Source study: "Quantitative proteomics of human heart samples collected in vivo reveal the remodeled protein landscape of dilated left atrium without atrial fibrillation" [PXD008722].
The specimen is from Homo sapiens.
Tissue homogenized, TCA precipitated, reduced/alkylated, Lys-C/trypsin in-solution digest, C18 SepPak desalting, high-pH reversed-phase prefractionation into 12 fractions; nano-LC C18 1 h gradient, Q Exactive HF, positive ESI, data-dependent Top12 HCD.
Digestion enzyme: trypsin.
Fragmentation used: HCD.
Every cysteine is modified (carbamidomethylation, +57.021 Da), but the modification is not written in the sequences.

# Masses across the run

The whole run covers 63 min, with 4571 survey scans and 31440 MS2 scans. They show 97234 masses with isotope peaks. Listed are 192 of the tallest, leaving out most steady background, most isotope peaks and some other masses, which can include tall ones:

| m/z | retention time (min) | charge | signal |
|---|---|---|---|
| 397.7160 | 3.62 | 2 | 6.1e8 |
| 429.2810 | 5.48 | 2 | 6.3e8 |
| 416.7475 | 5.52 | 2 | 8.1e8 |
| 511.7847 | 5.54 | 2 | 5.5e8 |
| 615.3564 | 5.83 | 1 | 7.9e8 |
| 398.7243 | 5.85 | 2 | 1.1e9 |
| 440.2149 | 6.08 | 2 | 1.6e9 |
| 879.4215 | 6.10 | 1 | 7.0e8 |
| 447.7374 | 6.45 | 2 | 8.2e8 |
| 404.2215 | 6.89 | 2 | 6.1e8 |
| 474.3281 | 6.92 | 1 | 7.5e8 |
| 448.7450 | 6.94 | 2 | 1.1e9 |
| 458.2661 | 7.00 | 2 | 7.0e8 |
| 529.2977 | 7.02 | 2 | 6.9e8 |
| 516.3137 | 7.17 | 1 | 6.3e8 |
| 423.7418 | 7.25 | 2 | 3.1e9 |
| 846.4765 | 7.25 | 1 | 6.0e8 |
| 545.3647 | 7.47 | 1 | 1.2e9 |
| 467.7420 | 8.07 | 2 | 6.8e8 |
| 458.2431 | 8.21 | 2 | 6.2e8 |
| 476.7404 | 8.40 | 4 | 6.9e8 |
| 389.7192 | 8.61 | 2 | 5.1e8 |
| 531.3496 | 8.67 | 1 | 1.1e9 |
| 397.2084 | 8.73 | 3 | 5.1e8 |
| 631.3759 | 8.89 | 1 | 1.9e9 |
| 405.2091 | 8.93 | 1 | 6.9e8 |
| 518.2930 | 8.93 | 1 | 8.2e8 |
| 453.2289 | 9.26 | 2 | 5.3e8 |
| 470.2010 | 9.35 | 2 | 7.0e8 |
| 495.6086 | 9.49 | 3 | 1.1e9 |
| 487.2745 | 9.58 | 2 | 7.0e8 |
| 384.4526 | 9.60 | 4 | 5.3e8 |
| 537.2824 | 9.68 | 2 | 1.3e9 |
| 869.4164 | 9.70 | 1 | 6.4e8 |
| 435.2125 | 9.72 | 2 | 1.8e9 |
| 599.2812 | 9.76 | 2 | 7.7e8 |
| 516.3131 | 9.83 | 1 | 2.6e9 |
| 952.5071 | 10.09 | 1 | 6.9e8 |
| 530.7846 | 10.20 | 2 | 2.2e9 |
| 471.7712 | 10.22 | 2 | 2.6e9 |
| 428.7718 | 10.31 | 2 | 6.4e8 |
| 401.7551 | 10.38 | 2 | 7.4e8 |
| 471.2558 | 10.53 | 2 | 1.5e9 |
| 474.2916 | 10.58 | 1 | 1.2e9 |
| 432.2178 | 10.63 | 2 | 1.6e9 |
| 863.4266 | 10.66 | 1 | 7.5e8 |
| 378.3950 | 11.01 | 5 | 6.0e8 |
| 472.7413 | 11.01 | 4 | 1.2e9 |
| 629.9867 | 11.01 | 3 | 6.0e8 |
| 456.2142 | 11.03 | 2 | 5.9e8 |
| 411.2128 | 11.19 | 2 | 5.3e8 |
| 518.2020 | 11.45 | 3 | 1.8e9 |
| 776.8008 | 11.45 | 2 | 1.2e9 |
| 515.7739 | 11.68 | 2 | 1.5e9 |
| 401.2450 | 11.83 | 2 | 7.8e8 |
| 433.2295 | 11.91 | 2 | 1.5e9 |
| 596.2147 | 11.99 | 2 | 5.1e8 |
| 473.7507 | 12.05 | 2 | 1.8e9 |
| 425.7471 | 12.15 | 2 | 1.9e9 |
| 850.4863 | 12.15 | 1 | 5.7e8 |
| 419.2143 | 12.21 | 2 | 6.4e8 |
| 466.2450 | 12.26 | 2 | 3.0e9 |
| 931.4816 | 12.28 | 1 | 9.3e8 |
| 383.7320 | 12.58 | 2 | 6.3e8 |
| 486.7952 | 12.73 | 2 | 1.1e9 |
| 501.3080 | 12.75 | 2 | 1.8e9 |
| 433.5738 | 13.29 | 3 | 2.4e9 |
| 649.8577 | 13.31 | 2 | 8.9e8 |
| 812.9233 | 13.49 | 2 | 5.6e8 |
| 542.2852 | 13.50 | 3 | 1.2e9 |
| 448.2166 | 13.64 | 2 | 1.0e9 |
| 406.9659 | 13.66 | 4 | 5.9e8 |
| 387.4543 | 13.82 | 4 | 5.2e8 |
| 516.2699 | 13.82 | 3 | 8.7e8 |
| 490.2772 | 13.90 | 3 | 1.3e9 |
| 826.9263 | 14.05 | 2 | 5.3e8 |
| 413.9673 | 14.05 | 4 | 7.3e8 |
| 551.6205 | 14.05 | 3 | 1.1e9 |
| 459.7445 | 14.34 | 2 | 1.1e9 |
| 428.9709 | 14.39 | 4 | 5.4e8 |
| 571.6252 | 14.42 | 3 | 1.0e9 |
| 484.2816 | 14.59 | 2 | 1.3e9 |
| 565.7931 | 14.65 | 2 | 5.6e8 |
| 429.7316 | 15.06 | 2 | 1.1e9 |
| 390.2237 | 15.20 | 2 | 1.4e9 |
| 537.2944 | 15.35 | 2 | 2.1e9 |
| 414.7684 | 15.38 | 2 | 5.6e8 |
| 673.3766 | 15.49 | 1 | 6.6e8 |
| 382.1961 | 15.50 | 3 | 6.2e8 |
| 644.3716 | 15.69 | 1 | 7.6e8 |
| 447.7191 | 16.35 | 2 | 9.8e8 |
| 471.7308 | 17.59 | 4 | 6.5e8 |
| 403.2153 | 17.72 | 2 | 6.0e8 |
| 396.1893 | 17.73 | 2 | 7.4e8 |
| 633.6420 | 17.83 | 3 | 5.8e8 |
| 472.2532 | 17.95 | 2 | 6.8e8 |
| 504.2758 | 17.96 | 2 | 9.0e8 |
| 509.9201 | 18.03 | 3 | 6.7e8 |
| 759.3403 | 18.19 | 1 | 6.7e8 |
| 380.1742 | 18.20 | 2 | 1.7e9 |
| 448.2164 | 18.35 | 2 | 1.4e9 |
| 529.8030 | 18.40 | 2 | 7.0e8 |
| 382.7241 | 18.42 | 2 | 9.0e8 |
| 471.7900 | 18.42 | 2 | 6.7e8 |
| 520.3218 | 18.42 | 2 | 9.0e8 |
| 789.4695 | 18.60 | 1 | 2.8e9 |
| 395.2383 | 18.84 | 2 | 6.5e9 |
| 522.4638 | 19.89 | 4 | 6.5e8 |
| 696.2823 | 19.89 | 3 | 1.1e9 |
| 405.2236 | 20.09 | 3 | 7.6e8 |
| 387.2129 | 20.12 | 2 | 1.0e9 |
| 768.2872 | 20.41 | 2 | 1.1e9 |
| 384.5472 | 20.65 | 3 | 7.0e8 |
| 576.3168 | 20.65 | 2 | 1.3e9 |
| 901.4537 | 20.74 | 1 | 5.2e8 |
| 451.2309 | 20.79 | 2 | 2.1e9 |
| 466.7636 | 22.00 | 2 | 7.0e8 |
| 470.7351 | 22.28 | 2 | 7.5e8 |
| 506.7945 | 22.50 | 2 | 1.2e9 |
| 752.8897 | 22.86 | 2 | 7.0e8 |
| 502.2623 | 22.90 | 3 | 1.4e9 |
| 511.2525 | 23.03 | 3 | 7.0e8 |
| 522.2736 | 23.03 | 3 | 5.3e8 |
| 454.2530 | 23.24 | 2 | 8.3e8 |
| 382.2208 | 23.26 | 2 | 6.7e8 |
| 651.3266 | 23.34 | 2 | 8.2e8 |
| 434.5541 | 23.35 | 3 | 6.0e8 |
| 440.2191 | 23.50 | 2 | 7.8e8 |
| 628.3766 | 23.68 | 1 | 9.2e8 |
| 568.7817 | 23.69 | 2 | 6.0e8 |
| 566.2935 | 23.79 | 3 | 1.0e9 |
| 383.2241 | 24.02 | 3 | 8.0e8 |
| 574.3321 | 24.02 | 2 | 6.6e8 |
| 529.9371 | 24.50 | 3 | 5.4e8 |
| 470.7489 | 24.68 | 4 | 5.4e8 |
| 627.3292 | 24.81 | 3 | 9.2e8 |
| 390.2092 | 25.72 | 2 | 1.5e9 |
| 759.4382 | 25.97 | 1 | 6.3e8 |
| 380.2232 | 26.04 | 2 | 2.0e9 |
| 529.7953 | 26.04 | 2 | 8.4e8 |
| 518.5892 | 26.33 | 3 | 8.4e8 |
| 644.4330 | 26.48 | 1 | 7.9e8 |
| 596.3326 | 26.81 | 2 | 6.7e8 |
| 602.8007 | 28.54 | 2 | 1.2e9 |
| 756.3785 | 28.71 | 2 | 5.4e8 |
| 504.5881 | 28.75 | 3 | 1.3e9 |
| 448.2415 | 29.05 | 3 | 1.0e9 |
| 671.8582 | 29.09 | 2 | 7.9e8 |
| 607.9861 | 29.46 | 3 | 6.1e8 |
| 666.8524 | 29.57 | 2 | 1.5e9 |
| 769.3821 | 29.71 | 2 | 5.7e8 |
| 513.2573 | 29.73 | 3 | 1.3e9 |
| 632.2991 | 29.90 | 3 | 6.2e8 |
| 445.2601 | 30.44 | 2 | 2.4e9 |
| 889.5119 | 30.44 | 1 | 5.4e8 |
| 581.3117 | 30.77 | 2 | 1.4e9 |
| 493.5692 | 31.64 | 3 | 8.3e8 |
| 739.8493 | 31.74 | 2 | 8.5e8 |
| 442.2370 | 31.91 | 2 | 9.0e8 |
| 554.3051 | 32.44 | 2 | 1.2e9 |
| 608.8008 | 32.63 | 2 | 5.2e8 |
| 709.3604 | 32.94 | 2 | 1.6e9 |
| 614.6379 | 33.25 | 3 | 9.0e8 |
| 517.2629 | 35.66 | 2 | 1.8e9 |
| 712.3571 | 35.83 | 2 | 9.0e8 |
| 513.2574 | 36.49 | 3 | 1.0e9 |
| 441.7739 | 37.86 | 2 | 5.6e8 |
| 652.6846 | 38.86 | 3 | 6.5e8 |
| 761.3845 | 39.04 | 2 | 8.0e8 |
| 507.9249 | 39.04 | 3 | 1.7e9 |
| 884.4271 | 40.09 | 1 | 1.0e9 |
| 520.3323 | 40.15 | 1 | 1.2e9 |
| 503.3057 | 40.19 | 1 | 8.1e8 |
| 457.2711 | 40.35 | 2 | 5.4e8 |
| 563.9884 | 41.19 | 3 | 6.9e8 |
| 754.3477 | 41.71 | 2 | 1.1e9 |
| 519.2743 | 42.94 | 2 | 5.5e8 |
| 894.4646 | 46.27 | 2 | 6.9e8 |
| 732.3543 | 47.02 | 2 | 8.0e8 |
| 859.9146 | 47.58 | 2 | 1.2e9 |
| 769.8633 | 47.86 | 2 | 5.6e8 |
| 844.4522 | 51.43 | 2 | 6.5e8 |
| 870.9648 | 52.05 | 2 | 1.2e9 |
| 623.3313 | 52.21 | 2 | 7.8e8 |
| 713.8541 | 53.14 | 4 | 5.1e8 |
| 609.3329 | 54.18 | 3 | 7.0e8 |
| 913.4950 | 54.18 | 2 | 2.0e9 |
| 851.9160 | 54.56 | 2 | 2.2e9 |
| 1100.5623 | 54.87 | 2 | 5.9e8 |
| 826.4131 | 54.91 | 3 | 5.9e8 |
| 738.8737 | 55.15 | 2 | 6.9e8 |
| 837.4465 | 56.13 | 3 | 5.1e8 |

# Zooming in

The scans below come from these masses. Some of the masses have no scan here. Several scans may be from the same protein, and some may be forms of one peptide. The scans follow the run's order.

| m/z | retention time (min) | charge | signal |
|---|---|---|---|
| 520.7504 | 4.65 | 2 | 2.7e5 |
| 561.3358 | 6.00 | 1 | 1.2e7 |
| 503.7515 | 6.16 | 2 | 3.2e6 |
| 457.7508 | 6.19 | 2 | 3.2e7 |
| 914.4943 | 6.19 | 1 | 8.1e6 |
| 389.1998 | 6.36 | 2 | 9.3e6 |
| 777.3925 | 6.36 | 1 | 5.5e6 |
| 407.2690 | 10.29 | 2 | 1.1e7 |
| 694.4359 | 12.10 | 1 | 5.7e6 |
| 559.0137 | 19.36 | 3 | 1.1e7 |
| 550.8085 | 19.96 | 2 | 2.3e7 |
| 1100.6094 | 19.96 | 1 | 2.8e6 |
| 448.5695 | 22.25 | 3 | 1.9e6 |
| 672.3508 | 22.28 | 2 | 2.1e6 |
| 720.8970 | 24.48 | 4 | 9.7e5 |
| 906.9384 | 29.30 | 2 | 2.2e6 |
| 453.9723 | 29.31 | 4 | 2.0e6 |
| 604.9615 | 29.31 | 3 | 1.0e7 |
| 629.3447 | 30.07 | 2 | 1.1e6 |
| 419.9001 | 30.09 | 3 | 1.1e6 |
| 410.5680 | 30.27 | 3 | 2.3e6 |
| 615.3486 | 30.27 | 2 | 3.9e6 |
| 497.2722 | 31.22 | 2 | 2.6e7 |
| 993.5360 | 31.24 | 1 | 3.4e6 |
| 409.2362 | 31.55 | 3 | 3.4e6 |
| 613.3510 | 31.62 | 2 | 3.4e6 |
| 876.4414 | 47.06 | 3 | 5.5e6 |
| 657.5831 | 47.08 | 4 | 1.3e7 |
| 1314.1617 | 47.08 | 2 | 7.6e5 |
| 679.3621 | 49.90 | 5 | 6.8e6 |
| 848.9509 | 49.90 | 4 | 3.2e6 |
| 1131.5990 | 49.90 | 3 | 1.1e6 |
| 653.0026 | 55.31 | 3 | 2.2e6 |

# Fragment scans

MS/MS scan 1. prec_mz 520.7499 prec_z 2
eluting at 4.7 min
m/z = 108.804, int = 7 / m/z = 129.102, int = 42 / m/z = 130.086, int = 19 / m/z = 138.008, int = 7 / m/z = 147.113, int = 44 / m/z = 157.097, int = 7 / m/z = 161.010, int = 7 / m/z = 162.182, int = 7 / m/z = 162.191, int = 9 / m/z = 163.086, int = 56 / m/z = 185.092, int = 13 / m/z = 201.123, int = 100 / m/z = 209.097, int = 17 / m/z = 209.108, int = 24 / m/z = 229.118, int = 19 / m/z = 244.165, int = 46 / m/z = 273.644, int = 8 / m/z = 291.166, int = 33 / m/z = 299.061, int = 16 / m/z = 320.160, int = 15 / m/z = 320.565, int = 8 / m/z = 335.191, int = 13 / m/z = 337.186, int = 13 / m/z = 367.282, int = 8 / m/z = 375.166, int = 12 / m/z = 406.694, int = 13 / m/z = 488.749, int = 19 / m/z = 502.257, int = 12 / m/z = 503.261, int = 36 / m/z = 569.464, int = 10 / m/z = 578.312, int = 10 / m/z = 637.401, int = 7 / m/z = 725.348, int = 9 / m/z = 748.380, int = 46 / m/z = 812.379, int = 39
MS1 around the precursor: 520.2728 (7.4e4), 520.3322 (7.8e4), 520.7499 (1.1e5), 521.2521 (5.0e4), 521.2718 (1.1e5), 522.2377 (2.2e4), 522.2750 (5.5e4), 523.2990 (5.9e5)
Rank 1: DLSM(+15.99)KDSTK
Match confidence: 90%
Alternatives: none
Fragment annotation: 147.11 = y1; 335.19 = y3; 578.31 = y5; 725.35 = y6; 812.38 = y7; 406.69 = y7^2+; 229.12 = b2; 129.10 = y1-H2O; 130.09 = y1-NH3; 748.38 = y7-CH4SO; 201.12 = a2; 488.75 = parent-CH4SO^2+

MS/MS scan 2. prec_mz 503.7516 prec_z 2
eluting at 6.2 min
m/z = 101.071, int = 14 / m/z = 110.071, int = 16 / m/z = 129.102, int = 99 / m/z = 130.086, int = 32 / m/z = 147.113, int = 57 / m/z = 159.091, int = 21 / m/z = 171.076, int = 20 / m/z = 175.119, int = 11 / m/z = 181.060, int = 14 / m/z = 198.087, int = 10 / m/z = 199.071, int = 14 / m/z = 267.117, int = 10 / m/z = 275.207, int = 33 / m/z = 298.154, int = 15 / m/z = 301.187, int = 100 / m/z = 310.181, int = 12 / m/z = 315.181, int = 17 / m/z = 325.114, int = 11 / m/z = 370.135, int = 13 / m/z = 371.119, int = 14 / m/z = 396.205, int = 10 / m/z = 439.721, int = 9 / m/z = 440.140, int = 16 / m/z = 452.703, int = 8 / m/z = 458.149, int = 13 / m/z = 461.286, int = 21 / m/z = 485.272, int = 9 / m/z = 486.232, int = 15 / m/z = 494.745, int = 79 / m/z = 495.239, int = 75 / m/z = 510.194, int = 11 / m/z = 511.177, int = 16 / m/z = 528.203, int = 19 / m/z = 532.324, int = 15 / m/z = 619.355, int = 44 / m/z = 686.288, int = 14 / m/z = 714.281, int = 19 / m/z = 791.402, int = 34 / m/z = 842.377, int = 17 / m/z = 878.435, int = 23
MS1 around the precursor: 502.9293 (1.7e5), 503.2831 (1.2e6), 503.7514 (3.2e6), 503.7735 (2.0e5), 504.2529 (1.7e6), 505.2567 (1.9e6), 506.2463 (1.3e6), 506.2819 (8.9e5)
Rank 1: QSGDSAWKK
Match confidence: 99%
Alternatives: none
Fragment annotation: 147.11 = y1; 275.21 = y2; 461.29 = y3; 532.32 = y4; 619.36 = y5; 310.18 = y5^2+; 791.40 = y7; 396.21 = y7^2+; 878.44 = y8; 439.72 = y8^2+; 129.10 = y1-H2O; 130.09 = y1-NH3; 198.09 = b2-H2O; 199.07 = b2-NH3; 370.14 = b4-H2O; 371.12 = b4-NH3; 458.15 = b5-NH3; 528.20 = b6-H2O; 714.28 = b7-H2O; 842.38 = b8-H2O; 101.07 = a1; 494.75 = parent-H2O^2+; 495.24 = parent-NH3^2+; 315.18 = WK internal; 159.09 = imm(W)

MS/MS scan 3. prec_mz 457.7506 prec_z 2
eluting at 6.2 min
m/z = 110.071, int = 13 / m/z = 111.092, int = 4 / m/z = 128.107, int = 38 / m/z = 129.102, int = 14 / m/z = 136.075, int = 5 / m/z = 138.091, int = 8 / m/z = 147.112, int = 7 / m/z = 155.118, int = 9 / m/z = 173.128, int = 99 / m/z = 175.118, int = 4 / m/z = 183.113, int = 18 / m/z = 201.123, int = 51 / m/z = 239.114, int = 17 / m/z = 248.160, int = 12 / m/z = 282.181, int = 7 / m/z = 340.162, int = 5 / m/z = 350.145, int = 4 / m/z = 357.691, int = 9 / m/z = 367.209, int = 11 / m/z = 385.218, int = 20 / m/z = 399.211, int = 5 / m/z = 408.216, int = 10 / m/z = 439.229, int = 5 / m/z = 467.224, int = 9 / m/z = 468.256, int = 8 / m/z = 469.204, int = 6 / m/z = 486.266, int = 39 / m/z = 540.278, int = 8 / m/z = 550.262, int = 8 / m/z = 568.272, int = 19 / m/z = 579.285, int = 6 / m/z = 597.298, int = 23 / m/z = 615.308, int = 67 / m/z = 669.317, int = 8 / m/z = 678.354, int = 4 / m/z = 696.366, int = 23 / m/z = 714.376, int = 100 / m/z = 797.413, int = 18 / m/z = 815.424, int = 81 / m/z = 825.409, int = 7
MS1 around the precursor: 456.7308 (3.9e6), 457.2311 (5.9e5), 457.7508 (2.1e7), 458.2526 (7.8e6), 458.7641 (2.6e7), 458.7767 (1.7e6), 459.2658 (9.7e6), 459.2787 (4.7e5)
Rank 1: VTVETHTK
Match confidence: 99%
Alternatives: none
Fragment annotation: 147.11 = y1; 248.16 = y2; 385.22 = y3; 486.27 = y4; 615.31 = y5; 714.38 = y6; 357.69 = y6^2+; 815.42 = y7; 408.22 = y7^2+; 201.12 = b2; 129.10 = y1-H2O; 367.21 = y3-H2O; 468.26 = y4-H2O; 597.30 = y5-H2O; 696.37 = y6-H2O; 797.41 = y7-H2O; 399.21 = y7-H2O^2+; 183.11 = b2-H2O; 282.18 = b3-H2O; 173.13 = a2; 239.11 = TH internal; 340.16 = THT internal; 467.22 = VETH internal; 469.20 = ETHT internal; 110.07 = imm(H)

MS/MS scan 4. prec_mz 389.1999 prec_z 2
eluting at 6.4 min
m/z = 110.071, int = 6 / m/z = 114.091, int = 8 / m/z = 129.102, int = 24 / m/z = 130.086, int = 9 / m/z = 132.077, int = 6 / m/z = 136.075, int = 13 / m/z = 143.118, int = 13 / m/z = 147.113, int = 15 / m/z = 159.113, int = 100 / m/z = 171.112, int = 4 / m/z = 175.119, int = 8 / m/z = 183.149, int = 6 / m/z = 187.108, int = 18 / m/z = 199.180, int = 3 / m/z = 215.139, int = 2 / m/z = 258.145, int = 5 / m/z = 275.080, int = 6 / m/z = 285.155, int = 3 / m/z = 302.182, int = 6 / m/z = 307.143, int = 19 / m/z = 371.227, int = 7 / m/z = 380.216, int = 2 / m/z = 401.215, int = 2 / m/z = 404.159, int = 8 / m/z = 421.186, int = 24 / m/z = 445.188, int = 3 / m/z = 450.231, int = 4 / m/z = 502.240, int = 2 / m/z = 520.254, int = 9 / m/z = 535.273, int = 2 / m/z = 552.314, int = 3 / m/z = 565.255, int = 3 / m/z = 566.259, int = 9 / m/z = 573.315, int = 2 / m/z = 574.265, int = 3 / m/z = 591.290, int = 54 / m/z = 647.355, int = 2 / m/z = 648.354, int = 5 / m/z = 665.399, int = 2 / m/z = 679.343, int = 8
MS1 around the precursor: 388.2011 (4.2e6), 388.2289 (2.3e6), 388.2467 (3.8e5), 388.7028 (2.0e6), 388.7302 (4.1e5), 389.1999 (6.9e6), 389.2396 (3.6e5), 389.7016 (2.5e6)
Rank 1: SVAVNCK
Match confidence: 99%
Alternatives: none
Fragment annotation: 147.11 = y1; 307.14 = y2; 421.19 = y3; 520.25 = y4; 591.29 = y5; 187.11 = b2; 258.15 = b3; 129.10 = y1-H2O; 130.09 = y1-NH3; 404.16 = y3-NH3; 502.24 = y4-H2O; 574.27 = y5-NH3; 159.11 = a2; 143.12 = VA-CO internal; 171.11 = VA internal; 275.08 = NC internal; 285.16 = AVN internal; 445.19 = AVNC internal

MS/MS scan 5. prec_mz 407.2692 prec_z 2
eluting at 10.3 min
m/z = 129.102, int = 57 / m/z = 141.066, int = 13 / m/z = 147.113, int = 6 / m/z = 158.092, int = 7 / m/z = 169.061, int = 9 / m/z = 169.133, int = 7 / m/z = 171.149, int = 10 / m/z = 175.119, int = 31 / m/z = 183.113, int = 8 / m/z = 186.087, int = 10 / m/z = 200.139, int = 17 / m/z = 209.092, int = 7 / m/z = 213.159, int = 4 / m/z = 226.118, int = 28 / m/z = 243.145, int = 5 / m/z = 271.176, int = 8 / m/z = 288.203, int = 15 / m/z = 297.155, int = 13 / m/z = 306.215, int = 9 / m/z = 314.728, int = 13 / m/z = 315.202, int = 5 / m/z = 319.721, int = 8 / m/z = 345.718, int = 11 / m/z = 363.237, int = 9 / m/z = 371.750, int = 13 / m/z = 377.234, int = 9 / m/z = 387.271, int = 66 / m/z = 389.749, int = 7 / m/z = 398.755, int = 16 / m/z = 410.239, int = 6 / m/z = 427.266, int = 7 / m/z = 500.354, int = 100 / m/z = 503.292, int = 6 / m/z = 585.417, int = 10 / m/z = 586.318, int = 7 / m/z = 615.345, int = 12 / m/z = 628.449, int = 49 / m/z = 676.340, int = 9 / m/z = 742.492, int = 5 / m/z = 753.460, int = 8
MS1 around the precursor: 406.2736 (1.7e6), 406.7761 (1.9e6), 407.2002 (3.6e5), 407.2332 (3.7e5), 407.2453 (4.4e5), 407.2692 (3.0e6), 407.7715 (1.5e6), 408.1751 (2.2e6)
Rank 1: ANKLVIR
Match confidence: 95%
Alternatives: none
Fragment annotation: 175.12 = y1; 288.20 = y2; 387.27 = y3; 500.35 = y4; 628.45 = y5; 314.73 = y5^2+; 742.49 = y6; 371.75 = y6^2+; 186.09 = b2; 427.27 = b4; 271.18 = y2-NH3; 306.22 = y5-NH3^2+; 363.24 = y6-NH3^2+; 169.06 = b2-NH3; 297.16 = b3-NH3; 410.24 = b4-NH3; 158.09 = a2; 398.76 = parent-NH3^2+; 213.16 = LV internal; 243.15 = NK internal

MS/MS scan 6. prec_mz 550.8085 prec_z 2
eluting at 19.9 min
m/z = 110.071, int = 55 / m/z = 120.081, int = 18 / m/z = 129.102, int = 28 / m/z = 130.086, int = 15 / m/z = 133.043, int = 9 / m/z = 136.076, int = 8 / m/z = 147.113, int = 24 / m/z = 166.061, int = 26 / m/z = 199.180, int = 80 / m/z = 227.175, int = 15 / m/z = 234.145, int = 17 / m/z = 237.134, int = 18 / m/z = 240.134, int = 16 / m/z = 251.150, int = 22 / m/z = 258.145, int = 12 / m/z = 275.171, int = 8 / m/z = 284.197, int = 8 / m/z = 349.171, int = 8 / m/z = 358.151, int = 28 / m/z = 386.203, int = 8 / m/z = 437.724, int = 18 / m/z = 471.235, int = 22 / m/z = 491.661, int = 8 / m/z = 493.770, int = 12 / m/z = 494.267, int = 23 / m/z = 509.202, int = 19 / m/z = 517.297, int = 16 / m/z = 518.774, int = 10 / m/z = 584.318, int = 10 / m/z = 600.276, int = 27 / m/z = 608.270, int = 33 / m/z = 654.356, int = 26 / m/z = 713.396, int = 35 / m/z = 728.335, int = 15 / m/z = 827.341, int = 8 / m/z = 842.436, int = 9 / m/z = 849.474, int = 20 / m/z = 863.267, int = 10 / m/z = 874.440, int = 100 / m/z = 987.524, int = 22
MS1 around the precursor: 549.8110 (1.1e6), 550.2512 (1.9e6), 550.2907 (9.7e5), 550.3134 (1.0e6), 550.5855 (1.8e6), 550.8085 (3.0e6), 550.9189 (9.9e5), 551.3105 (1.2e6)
Rank 1: IIGYHLEQK
Match confidence: 99%
Alternatives: none
Fragment annotation: 147.11 = y1; 275.17 = y2; 517.30 = y4; 654.36 = y5; 874.44 = y7; 437.72 = y7^2+; 987.52 = y8; 494.27 = y8^2+; 227.18 = b2; 284.20 = b3; 584.32 = b5; 129.10 = y1-H2O; 130.09 = y1-NH3; 258.15 = y2-NH3; 386.20 = y3-H2O; 199.18 = a2; 251.15 = HL internal; 358.15 = GYH internal; 471.24 = IGYH internal; 110.07 = imm(H); 136.08 = imm(Y)

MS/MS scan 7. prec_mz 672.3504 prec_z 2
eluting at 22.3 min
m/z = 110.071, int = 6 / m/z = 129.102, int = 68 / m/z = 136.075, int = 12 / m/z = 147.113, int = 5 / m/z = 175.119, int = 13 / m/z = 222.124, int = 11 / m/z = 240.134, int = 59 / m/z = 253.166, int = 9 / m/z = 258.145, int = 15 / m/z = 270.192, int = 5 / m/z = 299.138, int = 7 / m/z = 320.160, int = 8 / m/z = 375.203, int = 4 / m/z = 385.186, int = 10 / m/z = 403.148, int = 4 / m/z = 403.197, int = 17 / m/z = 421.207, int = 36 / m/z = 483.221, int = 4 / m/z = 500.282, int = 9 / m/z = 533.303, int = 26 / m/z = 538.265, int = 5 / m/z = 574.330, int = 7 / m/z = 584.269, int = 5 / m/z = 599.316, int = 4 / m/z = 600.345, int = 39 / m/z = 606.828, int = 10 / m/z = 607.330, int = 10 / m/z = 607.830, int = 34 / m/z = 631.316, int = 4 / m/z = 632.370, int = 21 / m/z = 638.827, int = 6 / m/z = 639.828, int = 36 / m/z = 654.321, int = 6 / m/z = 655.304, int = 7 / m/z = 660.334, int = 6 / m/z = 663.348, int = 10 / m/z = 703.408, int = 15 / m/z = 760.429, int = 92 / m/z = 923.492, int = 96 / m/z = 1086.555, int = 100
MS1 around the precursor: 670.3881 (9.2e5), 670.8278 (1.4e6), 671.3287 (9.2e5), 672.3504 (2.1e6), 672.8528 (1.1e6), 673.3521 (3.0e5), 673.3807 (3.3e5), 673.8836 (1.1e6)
Rank 1: EKYYGAVGSTLR
Match confidence: 99%
Alternatives: none
Fragment annotation: 175.12 = y1; 533.30 = y5; 632.37 = y6; 703.41 = y7; 760.43 = y8; 923.49 = y9; 1086.56 = y10; 607.83 = y11^2+; 258.15 = b2; 421.21 = b3; 584.27 = b4; 270.19 = y2-H2O; 599.32 = y11-NH3^2+; 240.13 = b2-H2O; 403.20 = b3-H2O; 663.35 = parent-H2O^2+; 136.08 = imm(Y)

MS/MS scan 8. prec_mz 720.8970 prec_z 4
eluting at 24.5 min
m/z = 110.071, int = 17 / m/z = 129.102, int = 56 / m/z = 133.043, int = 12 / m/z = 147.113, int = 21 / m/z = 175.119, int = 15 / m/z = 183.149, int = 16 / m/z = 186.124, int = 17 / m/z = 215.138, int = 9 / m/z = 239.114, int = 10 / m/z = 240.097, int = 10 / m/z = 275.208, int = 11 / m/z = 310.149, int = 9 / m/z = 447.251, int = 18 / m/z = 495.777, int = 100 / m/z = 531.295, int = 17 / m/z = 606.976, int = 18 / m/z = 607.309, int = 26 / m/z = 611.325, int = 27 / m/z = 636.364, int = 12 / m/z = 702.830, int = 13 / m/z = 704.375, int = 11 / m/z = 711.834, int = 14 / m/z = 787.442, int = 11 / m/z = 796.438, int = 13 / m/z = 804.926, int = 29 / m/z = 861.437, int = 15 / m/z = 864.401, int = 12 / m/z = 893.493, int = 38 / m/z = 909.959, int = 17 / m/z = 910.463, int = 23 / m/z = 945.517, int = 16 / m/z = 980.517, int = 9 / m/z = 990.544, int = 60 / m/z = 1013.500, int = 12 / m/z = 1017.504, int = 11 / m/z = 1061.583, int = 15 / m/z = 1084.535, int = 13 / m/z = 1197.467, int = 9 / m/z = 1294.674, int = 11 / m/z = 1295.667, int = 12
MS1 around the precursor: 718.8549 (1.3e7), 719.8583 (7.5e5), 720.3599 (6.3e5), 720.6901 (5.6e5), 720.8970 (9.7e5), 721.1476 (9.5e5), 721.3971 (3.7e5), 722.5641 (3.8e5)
Rank 1: GSGKPSRPSKPIVAMDPIAPPGKPQNPR selected as M+1
Match confidence: 90%
Alternatives: none
Fragment annotation: 175.12 = y1; 611.33 = y5; 796.44 = y7; 893.49 = y8; 447.25 = y8^2+; 990.54 = y9; 495.78 = y9^2+; 1061.58 = y10; 531.30 = y10^2+; 636.36 = y12^2+; 804.93 = b16^2+; 945.52 = b19^2+; 186.12 = GK internal

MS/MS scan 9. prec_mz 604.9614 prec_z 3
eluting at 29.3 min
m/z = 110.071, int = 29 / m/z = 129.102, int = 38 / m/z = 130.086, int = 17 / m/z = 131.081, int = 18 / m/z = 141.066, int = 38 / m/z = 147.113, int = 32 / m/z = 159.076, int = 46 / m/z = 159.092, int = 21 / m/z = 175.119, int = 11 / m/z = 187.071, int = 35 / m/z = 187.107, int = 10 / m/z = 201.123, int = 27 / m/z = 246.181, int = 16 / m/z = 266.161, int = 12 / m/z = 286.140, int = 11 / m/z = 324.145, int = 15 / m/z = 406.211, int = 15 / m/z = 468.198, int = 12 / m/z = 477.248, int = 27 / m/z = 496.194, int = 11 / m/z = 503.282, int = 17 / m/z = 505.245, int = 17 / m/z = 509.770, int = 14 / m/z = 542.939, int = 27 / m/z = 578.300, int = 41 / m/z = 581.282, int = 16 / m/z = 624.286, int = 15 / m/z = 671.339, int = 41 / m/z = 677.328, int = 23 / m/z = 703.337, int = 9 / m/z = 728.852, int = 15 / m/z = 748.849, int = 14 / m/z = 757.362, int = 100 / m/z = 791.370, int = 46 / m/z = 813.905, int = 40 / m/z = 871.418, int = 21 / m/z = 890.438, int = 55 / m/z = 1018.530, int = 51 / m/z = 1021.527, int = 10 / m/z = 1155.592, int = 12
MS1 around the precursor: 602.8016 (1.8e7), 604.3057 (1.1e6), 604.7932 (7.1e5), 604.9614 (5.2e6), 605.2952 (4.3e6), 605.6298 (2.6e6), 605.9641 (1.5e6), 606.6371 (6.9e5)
Rank 1: ADLGDWHKVNAEACVK
Match confidence: 99%
Alternatives: none
Fragment annotation: 147.11 = y1; 246.18 = y2; 406.21 = y3; 477.25 = y4; 677.33 = y6; 791.37 = y7; 890.44 = y8; 1018.53 = y9; 509.77 = y9^2+; 1155.59 = y10; 578.30 = y10^2+; 671.34 = y11^2+; 728.85 = y12^2+; 757.36 = y13^2+; 505.25 = y13^3+; 813.91 = y14^2+; 542.94 = y14^3+; 871.42 = y15^2+; 581.28 = y15^3+; 187.07 = b2; 129.10 = y1-H2O; 130.09 = y1-NH3; 748.85 = y13-NH3^2+; 159.08 = a2; 266.16 = HK internal; 286.14 = DLG internal; 324.15 = WH internal; 496.19 = GDWH internal; 110.07 = imm(H); 159.09 = imm(W)

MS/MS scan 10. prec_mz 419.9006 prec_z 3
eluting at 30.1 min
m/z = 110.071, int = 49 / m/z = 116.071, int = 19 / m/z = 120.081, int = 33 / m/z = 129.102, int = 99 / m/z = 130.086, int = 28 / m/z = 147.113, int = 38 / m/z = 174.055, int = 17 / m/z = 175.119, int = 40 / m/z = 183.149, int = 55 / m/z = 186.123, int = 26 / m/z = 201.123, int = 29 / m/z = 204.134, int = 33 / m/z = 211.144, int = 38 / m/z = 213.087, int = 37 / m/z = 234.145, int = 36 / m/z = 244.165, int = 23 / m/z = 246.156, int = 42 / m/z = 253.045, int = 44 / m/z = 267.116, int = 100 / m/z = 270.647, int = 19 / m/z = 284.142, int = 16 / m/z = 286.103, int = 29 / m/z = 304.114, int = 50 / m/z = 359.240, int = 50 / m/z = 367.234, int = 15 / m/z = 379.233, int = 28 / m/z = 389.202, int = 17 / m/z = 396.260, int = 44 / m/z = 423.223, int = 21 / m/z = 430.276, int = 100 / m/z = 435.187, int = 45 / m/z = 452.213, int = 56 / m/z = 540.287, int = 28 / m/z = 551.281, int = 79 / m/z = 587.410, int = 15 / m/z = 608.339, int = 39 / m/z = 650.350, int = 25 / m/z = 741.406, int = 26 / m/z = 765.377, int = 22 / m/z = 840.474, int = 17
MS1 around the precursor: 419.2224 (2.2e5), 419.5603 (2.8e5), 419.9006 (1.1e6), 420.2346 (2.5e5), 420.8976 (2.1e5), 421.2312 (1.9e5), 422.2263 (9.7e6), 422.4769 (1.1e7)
Rank 1: GKPIPDVVW(+31.99)SK
Match confidence: 90%
Alternatives: none
Fragment annotation: 147.11 = y1; 234.15 = y2; 452.21 = y3; 551.28 = y4; 650.35 = y5; 765.38 = y6; 186.12 = b2; 396.26 = b4; 608.34 = b6; 129.10 = y1-H2O; 130.09 = y1-NH3; 435.19 = y3-NH3; 379.23 = b4-NH3; 423.22 = PIPD internal

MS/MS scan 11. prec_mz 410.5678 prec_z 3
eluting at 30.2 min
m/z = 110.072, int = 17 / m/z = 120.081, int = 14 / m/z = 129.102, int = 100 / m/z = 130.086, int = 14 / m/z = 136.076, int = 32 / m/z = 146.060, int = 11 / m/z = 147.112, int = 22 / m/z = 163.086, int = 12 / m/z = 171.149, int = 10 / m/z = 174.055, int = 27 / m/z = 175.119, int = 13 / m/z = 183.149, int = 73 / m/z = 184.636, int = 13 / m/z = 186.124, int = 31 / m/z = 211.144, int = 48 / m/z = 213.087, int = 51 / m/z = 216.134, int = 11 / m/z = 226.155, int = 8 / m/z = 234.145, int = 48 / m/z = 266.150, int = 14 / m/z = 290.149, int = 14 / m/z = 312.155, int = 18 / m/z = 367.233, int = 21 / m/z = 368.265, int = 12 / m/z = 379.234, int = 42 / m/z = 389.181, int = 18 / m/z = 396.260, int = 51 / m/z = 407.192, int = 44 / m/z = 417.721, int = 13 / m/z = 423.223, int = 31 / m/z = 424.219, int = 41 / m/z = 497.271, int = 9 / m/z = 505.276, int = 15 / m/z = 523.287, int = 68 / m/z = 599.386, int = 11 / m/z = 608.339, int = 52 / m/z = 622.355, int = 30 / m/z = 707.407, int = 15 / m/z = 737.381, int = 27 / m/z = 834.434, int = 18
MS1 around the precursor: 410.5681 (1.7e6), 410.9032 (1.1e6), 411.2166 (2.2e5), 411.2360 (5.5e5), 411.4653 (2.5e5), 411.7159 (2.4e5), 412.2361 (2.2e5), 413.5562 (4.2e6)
Against scan 10, the neutral mass is about 28.00 Da lighter. The peaks in common include that scan's b2, b4, b6, y1 and y2. Moved by the same mass: scan 10's y3 to 424.22, y4 to 523.29, y5 to 622.36, y6 to 737.38.
Rank 1: GKPIPDVVW(+3.99)SK
Match confidence: 90%
Alternatives: none
Fragment annotation: 147.11 = y1; 234.15 = y2; 424.22 = y3; 523.29 = y4; 622.36 = y5; 737.38 = y6; 834.43 = y7; 417.72 = y7^2+; 186.12 = b2; 396.26 = b4; 608.34 = b6; 707.41 = b7; 129.10 = y1-H2O; 130.09 = y1-NH3; 216.13 = y2-H2O; 407.19 = y3-NH3; 505.28 = y4-H2O; 266.15 = b3-NH3; 379.23 = b4-NH3; 368.27 = a4; 183.15 = PI-CO internal; 211.14 = PI internal; 213.09 = PD internal; 226.16 = KP internal; 290.15 = VW(+3.99) internal; 312.16 = PDV internal; 423.22 = PIPD internal

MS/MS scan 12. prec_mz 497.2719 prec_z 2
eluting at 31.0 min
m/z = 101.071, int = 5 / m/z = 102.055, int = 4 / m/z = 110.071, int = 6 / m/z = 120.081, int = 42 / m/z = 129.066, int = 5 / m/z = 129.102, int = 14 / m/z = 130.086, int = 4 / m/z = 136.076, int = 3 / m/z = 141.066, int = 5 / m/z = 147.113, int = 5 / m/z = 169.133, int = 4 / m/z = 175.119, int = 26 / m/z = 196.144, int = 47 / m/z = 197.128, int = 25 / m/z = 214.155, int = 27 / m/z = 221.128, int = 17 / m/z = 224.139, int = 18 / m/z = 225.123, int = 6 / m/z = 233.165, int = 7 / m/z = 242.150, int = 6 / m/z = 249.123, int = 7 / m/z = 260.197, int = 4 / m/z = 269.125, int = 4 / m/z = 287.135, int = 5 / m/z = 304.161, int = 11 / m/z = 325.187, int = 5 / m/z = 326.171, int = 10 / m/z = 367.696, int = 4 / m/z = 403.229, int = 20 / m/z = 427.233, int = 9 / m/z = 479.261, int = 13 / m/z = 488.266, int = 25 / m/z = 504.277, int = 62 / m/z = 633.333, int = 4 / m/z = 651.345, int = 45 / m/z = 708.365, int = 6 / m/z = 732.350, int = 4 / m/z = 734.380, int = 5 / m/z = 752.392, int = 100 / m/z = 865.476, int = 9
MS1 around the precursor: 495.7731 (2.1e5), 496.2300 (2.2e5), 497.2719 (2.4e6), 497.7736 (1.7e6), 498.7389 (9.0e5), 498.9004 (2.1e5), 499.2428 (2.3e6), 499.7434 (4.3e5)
Rank 1: QLTFTVER
Match confidence: 99%
Alternatives: none
Fragment annotation: 175.12 = y1; 304.16 = y2; 403.23 = y3; 504.28 = y4; 651.35 = y5; 752.39 = y6; 865.48 = y7; 242.15 = b2; 287.14 = y2-NH3; 633.33 = y5-H2O; 734.38 = y6-H2O; 367.70 = y6-H2O^2+; 224.14 = b2-H2O; 225.12 = b2-NH3; 325.19 = b3-H2O; 101.07 = a1; 214.16 = a2; 488.27 = parent-H2O^2+; 221.13 = TF-CO internal; 249.12 = TF internal; 102.06 = imm(E); 120.08 = imm(F)

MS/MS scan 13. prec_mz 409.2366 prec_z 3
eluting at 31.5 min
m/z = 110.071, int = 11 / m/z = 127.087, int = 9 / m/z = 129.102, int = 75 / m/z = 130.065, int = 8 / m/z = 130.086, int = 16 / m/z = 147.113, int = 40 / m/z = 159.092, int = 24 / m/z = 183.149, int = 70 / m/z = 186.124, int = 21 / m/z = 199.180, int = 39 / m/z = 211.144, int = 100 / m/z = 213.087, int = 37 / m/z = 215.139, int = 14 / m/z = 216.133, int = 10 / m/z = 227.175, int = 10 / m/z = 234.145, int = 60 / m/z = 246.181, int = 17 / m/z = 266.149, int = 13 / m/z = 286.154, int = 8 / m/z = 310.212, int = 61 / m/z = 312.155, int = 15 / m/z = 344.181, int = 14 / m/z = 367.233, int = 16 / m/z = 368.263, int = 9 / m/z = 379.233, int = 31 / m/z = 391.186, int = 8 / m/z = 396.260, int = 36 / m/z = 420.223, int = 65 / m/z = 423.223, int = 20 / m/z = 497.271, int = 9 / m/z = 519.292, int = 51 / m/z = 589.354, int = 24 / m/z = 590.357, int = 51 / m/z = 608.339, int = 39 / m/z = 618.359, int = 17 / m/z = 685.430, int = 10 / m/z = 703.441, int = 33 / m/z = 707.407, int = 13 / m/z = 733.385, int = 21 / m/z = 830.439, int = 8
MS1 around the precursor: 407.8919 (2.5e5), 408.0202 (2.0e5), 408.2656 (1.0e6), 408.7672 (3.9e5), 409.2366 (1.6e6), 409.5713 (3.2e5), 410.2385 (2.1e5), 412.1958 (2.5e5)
Relative to scan 11, this peptide measures about 3.99 Da lighter. Shared peaks include scan 11's b2, b4, b6, b7, y1 and y2. Moved by the same mass: scan 11's y3 to 420.22, y4 to 519.29, y5 to 618.36, y6 to 733.39, y7 to 830.44.
Rank 1: GKPIPDVVWSK
Match confidence: 99%
Alternatives: none
Fragment annotation: 147.11 = y1; 234.15 = y2; 420.22 = y3; 519.29 = y4; 618.36 = y5; 733.39 = y6; 830.44 = y7; 186.12 = b2; 396.26 = b4; 608.34 = b6; 707.41 = b7; 129.10 = y1-H2O; 130.09 = y1-NH3; 216.13 = y2-H2O; 266.15 = b3-NH3; 379.23 = b4-NH3; 368.26 = a4; 183.15 = PI-CO internal; 211.14 = PI internal; 213.09 = PD internal; 286.15 = VW internal; 312.16 = PDV internal; 423.22 = PIPD internal; 159.09 = imm(W)

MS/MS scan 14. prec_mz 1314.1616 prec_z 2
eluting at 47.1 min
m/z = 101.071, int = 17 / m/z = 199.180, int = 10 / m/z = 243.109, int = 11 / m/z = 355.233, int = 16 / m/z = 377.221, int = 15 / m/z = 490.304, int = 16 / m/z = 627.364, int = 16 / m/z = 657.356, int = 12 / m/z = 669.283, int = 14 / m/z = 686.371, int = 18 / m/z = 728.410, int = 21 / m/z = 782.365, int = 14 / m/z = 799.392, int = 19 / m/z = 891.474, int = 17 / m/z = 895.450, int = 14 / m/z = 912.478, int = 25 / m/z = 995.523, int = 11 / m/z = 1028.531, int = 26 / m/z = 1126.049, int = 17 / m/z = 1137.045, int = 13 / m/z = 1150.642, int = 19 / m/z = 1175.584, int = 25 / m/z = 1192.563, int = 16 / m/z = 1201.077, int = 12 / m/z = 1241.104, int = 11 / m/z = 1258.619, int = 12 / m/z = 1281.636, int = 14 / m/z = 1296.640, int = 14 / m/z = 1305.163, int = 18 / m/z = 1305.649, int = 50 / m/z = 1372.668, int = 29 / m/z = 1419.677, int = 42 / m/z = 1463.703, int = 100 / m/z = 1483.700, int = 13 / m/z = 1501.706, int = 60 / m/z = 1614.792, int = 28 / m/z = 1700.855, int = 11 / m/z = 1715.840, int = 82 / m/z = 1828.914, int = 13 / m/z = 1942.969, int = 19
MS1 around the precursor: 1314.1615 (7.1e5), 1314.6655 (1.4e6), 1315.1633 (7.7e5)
Rank 1: LLQNSENITIENTEHYTHLVMK
Match confidence: 99%
Alternatives: none
Fragment annotation: 377.22 = y3; 490.30 = y4; 627.36 = y5; 728.41 = y6; 891.47 = y7; 1028.53 = y8; 1258.62 = y10; 1372.67 = y11; 1501.71 = y12; 1614.79 = y13; 1715.84 = y14; 1828.91 = y15; 1942.97 = y16; 1137.05 = y19^2+; 1201.08 = y20^2+; 355.23 = b3; 799.39 = b7; 912.48 = b8; 1126.05 = b19^2+; 1175.58 = b20^2+; 1241.10 = b21^2+; 1483.70 = y12-H2O; 1192.56 = y20-NH3^2+; 782.37 = b7-NH3; 895.45 = b8-NH3; 199.18 = a2; 1305.16 = parent-H2O^2+; 1305.65 = parent-NH3^2+; 243.11 = QN internal; 101.07 = imm(Q)

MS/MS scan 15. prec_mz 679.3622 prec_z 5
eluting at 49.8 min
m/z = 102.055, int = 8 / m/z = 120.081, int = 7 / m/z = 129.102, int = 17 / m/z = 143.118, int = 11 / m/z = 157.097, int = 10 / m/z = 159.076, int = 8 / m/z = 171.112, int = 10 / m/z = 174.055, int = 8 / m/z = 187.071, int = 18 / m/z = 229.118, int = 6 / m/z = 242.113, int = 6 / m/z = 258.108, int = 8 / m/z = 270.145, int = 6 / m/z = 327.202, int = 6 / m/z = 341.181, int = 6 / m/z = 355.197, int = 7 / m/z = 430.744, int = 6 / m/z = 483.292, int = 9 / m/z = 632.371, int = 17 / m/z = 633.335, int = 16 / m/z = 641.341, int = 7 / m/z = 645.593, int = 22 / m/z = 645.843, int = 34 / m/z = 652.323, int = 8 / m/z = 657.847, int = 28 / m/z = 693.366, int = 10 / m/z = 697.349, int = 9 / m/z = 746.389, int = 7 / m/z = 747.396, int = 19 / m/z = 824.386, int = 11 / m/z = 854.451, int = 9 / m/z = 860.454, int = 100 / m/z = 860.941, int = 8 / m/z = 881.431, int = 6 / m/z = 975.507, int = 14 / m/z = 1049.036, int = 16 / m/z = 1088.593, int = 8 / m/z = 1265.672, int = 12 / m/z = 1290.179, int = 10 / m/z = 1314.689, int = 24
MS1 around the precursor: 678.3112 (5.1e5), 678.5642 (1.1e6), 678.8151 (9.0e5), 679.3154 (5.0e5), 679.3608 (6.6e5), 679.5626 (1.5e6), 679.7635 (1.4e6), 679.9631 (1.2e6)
Rank 1: VGLGEATSVPGTVKPEDKLEAPELDLDSELRK
Match confidence: 90%
Alternatives: none
Fragment annotation: 632.37 = y5; 747.40 = y6; 430.74 = y7^2+; 975.51 = y8; 1088.59 = y9; 1314.69 = y11; 657.85 = y11^2+; 693.37 = y12^2+; 1049.04 = y18^2+; 1290.18 = y23^2+; 860.45 = y23^3+; 157.10 = b2; 327.20 = b4; 697.35 = b8-H2O; 129.10 = a2; 143.12 = GL-CO internal; 159.08 = GT internal; 171.11 = GL internal; 187.07 = GE internal; 229.12 = LD internal; 258.11 = GEA internal; 341.18 = SVPG internal; 355.20 = KPE internal; 483.29 = PGTVK internal; 102.06 = imm(E)

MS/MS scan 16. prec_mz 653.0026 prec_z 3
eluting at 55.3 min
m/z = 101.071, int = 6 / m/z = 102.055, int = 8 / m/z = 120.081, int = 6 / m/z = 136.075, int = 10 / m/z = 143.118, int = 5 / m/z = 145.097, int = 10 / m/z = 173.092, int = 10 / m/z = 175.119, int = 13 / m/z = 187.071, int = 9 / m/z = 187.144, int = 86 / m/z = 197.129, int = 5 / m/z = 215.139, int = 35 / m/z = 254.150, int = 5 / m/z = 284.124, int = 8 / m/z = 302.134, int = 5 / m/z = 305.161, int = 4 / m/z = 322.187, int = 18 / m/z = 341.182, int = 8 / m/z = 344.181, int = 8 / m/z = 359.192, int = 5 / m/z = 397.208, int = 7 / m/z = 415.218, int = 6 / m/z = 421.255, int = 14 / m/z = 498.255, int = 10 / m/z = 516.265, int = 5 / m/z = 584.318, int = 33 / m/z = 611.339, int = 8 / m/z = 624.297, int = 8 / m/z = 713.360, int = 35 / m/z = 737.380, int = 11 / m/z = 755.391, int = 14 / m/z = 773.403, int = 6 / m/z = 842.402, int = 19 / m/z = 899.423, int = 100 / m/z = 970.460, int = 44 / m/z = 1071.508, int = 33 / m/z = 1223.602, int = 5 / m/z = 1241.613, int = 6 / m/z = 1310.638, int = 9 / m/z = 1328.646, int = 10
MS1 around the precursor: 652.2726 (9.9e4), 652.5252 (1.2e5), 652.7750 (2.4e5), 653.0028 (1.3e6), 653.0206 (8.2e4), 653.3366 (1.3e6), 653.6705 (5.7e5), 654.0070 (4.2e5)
Rank 1: TLEATISGLTAGEEYVFR
Match confidence: 99%
Alternatives: none
Fragment annotation: 175.12 = y1; 322.19 = y2; 421.26 = y3; 584.32 = y4; 713.36 = y5; 842.40 = y6; 899.42 = y7; 970.46 = y8; 1071.51 = y9; 1241.61 = y11; 1328.65 = y12; 215.14 = b2; 344.18 = b3; 415.22 = b4; 516.27 = b5; 773.40 = b8; 305.16 = y2-NH3; 1223.60 = y11-H2O; 1310.64 = y12-H2O; 197.13 = b2-H2O; 397.21 = b4-H2O; 498.26 = b5-H2O; 611.34 = b6-H2O; 755.39 = b8-H2O; 187.14 = a2; 145.10 = AT-CO internal; 173.09 = AT internal; 187.07 = GE internal; 284.12 = EAT-H2O internal; 302.13 = EAT internal; 359.19 = TISG internal; 102.06 = imm(E); 120.08 = imm(F); 136.08 = imm(Y)

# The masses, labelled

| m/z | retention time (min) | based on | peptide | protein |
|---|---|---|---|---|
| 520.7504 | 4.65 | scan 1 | DLSM(+15.99)KDSTK | TTN |
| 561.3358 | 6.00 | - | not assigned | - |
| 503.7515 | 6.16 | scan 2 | QSGDSAWKK | TTN |
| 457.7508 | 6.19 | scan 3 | VTVETHTK | TTN |
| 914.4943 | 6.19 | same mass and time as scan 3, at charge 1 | VTVETHTK | TTN |
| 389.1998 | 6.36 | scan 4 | SVAVNCK | TTN |
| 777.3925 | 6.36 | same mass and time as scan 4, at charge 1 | SVAVNCK | TTN |
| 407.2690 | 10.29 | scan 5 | ANKLVIR | TTN (or a close relative) |
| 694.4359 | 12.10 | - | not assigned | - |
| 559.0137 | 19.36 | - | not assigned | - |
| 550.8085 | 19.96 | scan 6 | IIGYHLEQK | TTN |
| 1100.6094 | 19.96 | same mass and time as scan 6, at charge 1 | IIGYHLEQK | TTN |
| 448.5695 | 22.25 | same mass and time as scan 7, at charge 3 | EKYYGAVGSTLR | TTN |
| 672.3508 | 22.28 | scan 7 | EKYYGAVGSTLR | TTN |
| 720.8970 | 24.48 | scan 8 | GSGKPSRPSKPIVAMDPIAPPGKPQNPR selected as M+1 | TTN |
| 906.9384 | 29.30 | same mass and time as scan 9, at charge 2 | ADLGDWHKVNAEACVK | TTN |
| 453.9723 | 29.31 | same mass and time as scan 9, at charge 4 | ADLGDWHKVNAEACVK | TTN |
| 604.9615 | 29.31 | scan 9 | ADLGDWHKVNAEACVK | TTN |
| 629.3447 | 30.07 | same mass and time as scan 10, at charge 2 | GKPIPDVVW(+31.99)SK | TTN |
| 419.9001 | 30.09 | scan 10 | GKPIPDVVW(+31.99)SK | TTN |
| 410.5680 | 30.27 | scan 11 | GKPIPDVVW(+3.99)SK | TTN |
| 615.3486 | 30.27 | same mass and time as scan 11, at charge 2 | GKPIPDVVW(+3.99)SK | TTN |
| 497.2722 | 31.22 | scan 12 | QLTFTVER | TTN |
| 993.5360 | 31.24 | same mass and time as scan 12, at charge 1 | QLTFTVER | TTN |
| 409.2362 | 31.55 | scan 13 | GKPIPDVVWSK | TTN |
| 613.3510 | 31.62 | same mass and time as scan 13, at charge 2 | GKPIPDVVWSK | TTN |
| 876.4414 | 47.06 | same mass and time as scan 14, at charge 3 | LLQNSENITIENTEHYTHLVMK | TTN |
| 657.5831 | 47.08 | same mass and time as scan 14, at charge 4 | LLQNSENITIENTEHYTHLVMK | TTN |
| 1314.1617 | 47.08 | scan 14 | LLQNSENITIENTEHYTHLVMK | TTN |
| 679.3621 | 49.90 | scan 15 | VGLGEATSVPGTVKPEDKLEAPELDLDSELRK | TTN |
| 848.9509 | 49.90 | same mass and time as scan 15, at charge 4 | VGLGEATSVPGTVKPEDKLEAPELDLDSELRK | TTN |
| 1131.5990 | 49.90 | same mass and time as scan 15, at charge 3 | VGLGEATSVPGTVKPEDKLEAPELDLDSELRK | TTN |
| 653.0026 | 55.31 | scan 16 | TLEATISGLTAGEEYVFR | TTN |

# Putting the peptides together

- Scans 1, 2, 3, 4, 5, 6, 7, 8, 9, 10, 11, 12, 13, 14, 15 and 16: 14 peptides of Titin (TTN, Q8WZ42). These scans cover residues 24928-24959, 25463-25471, 25660-25670, 26277-26294, 26799-26805, 27646-27652, 28395-28403, 29222-29237, 29527-29534, 30712-30719, 30940-30967, 31398-31406, 31563-31574 and 31595-31616 of its 34350 residues. 1 of the peptides could also come from a close relative.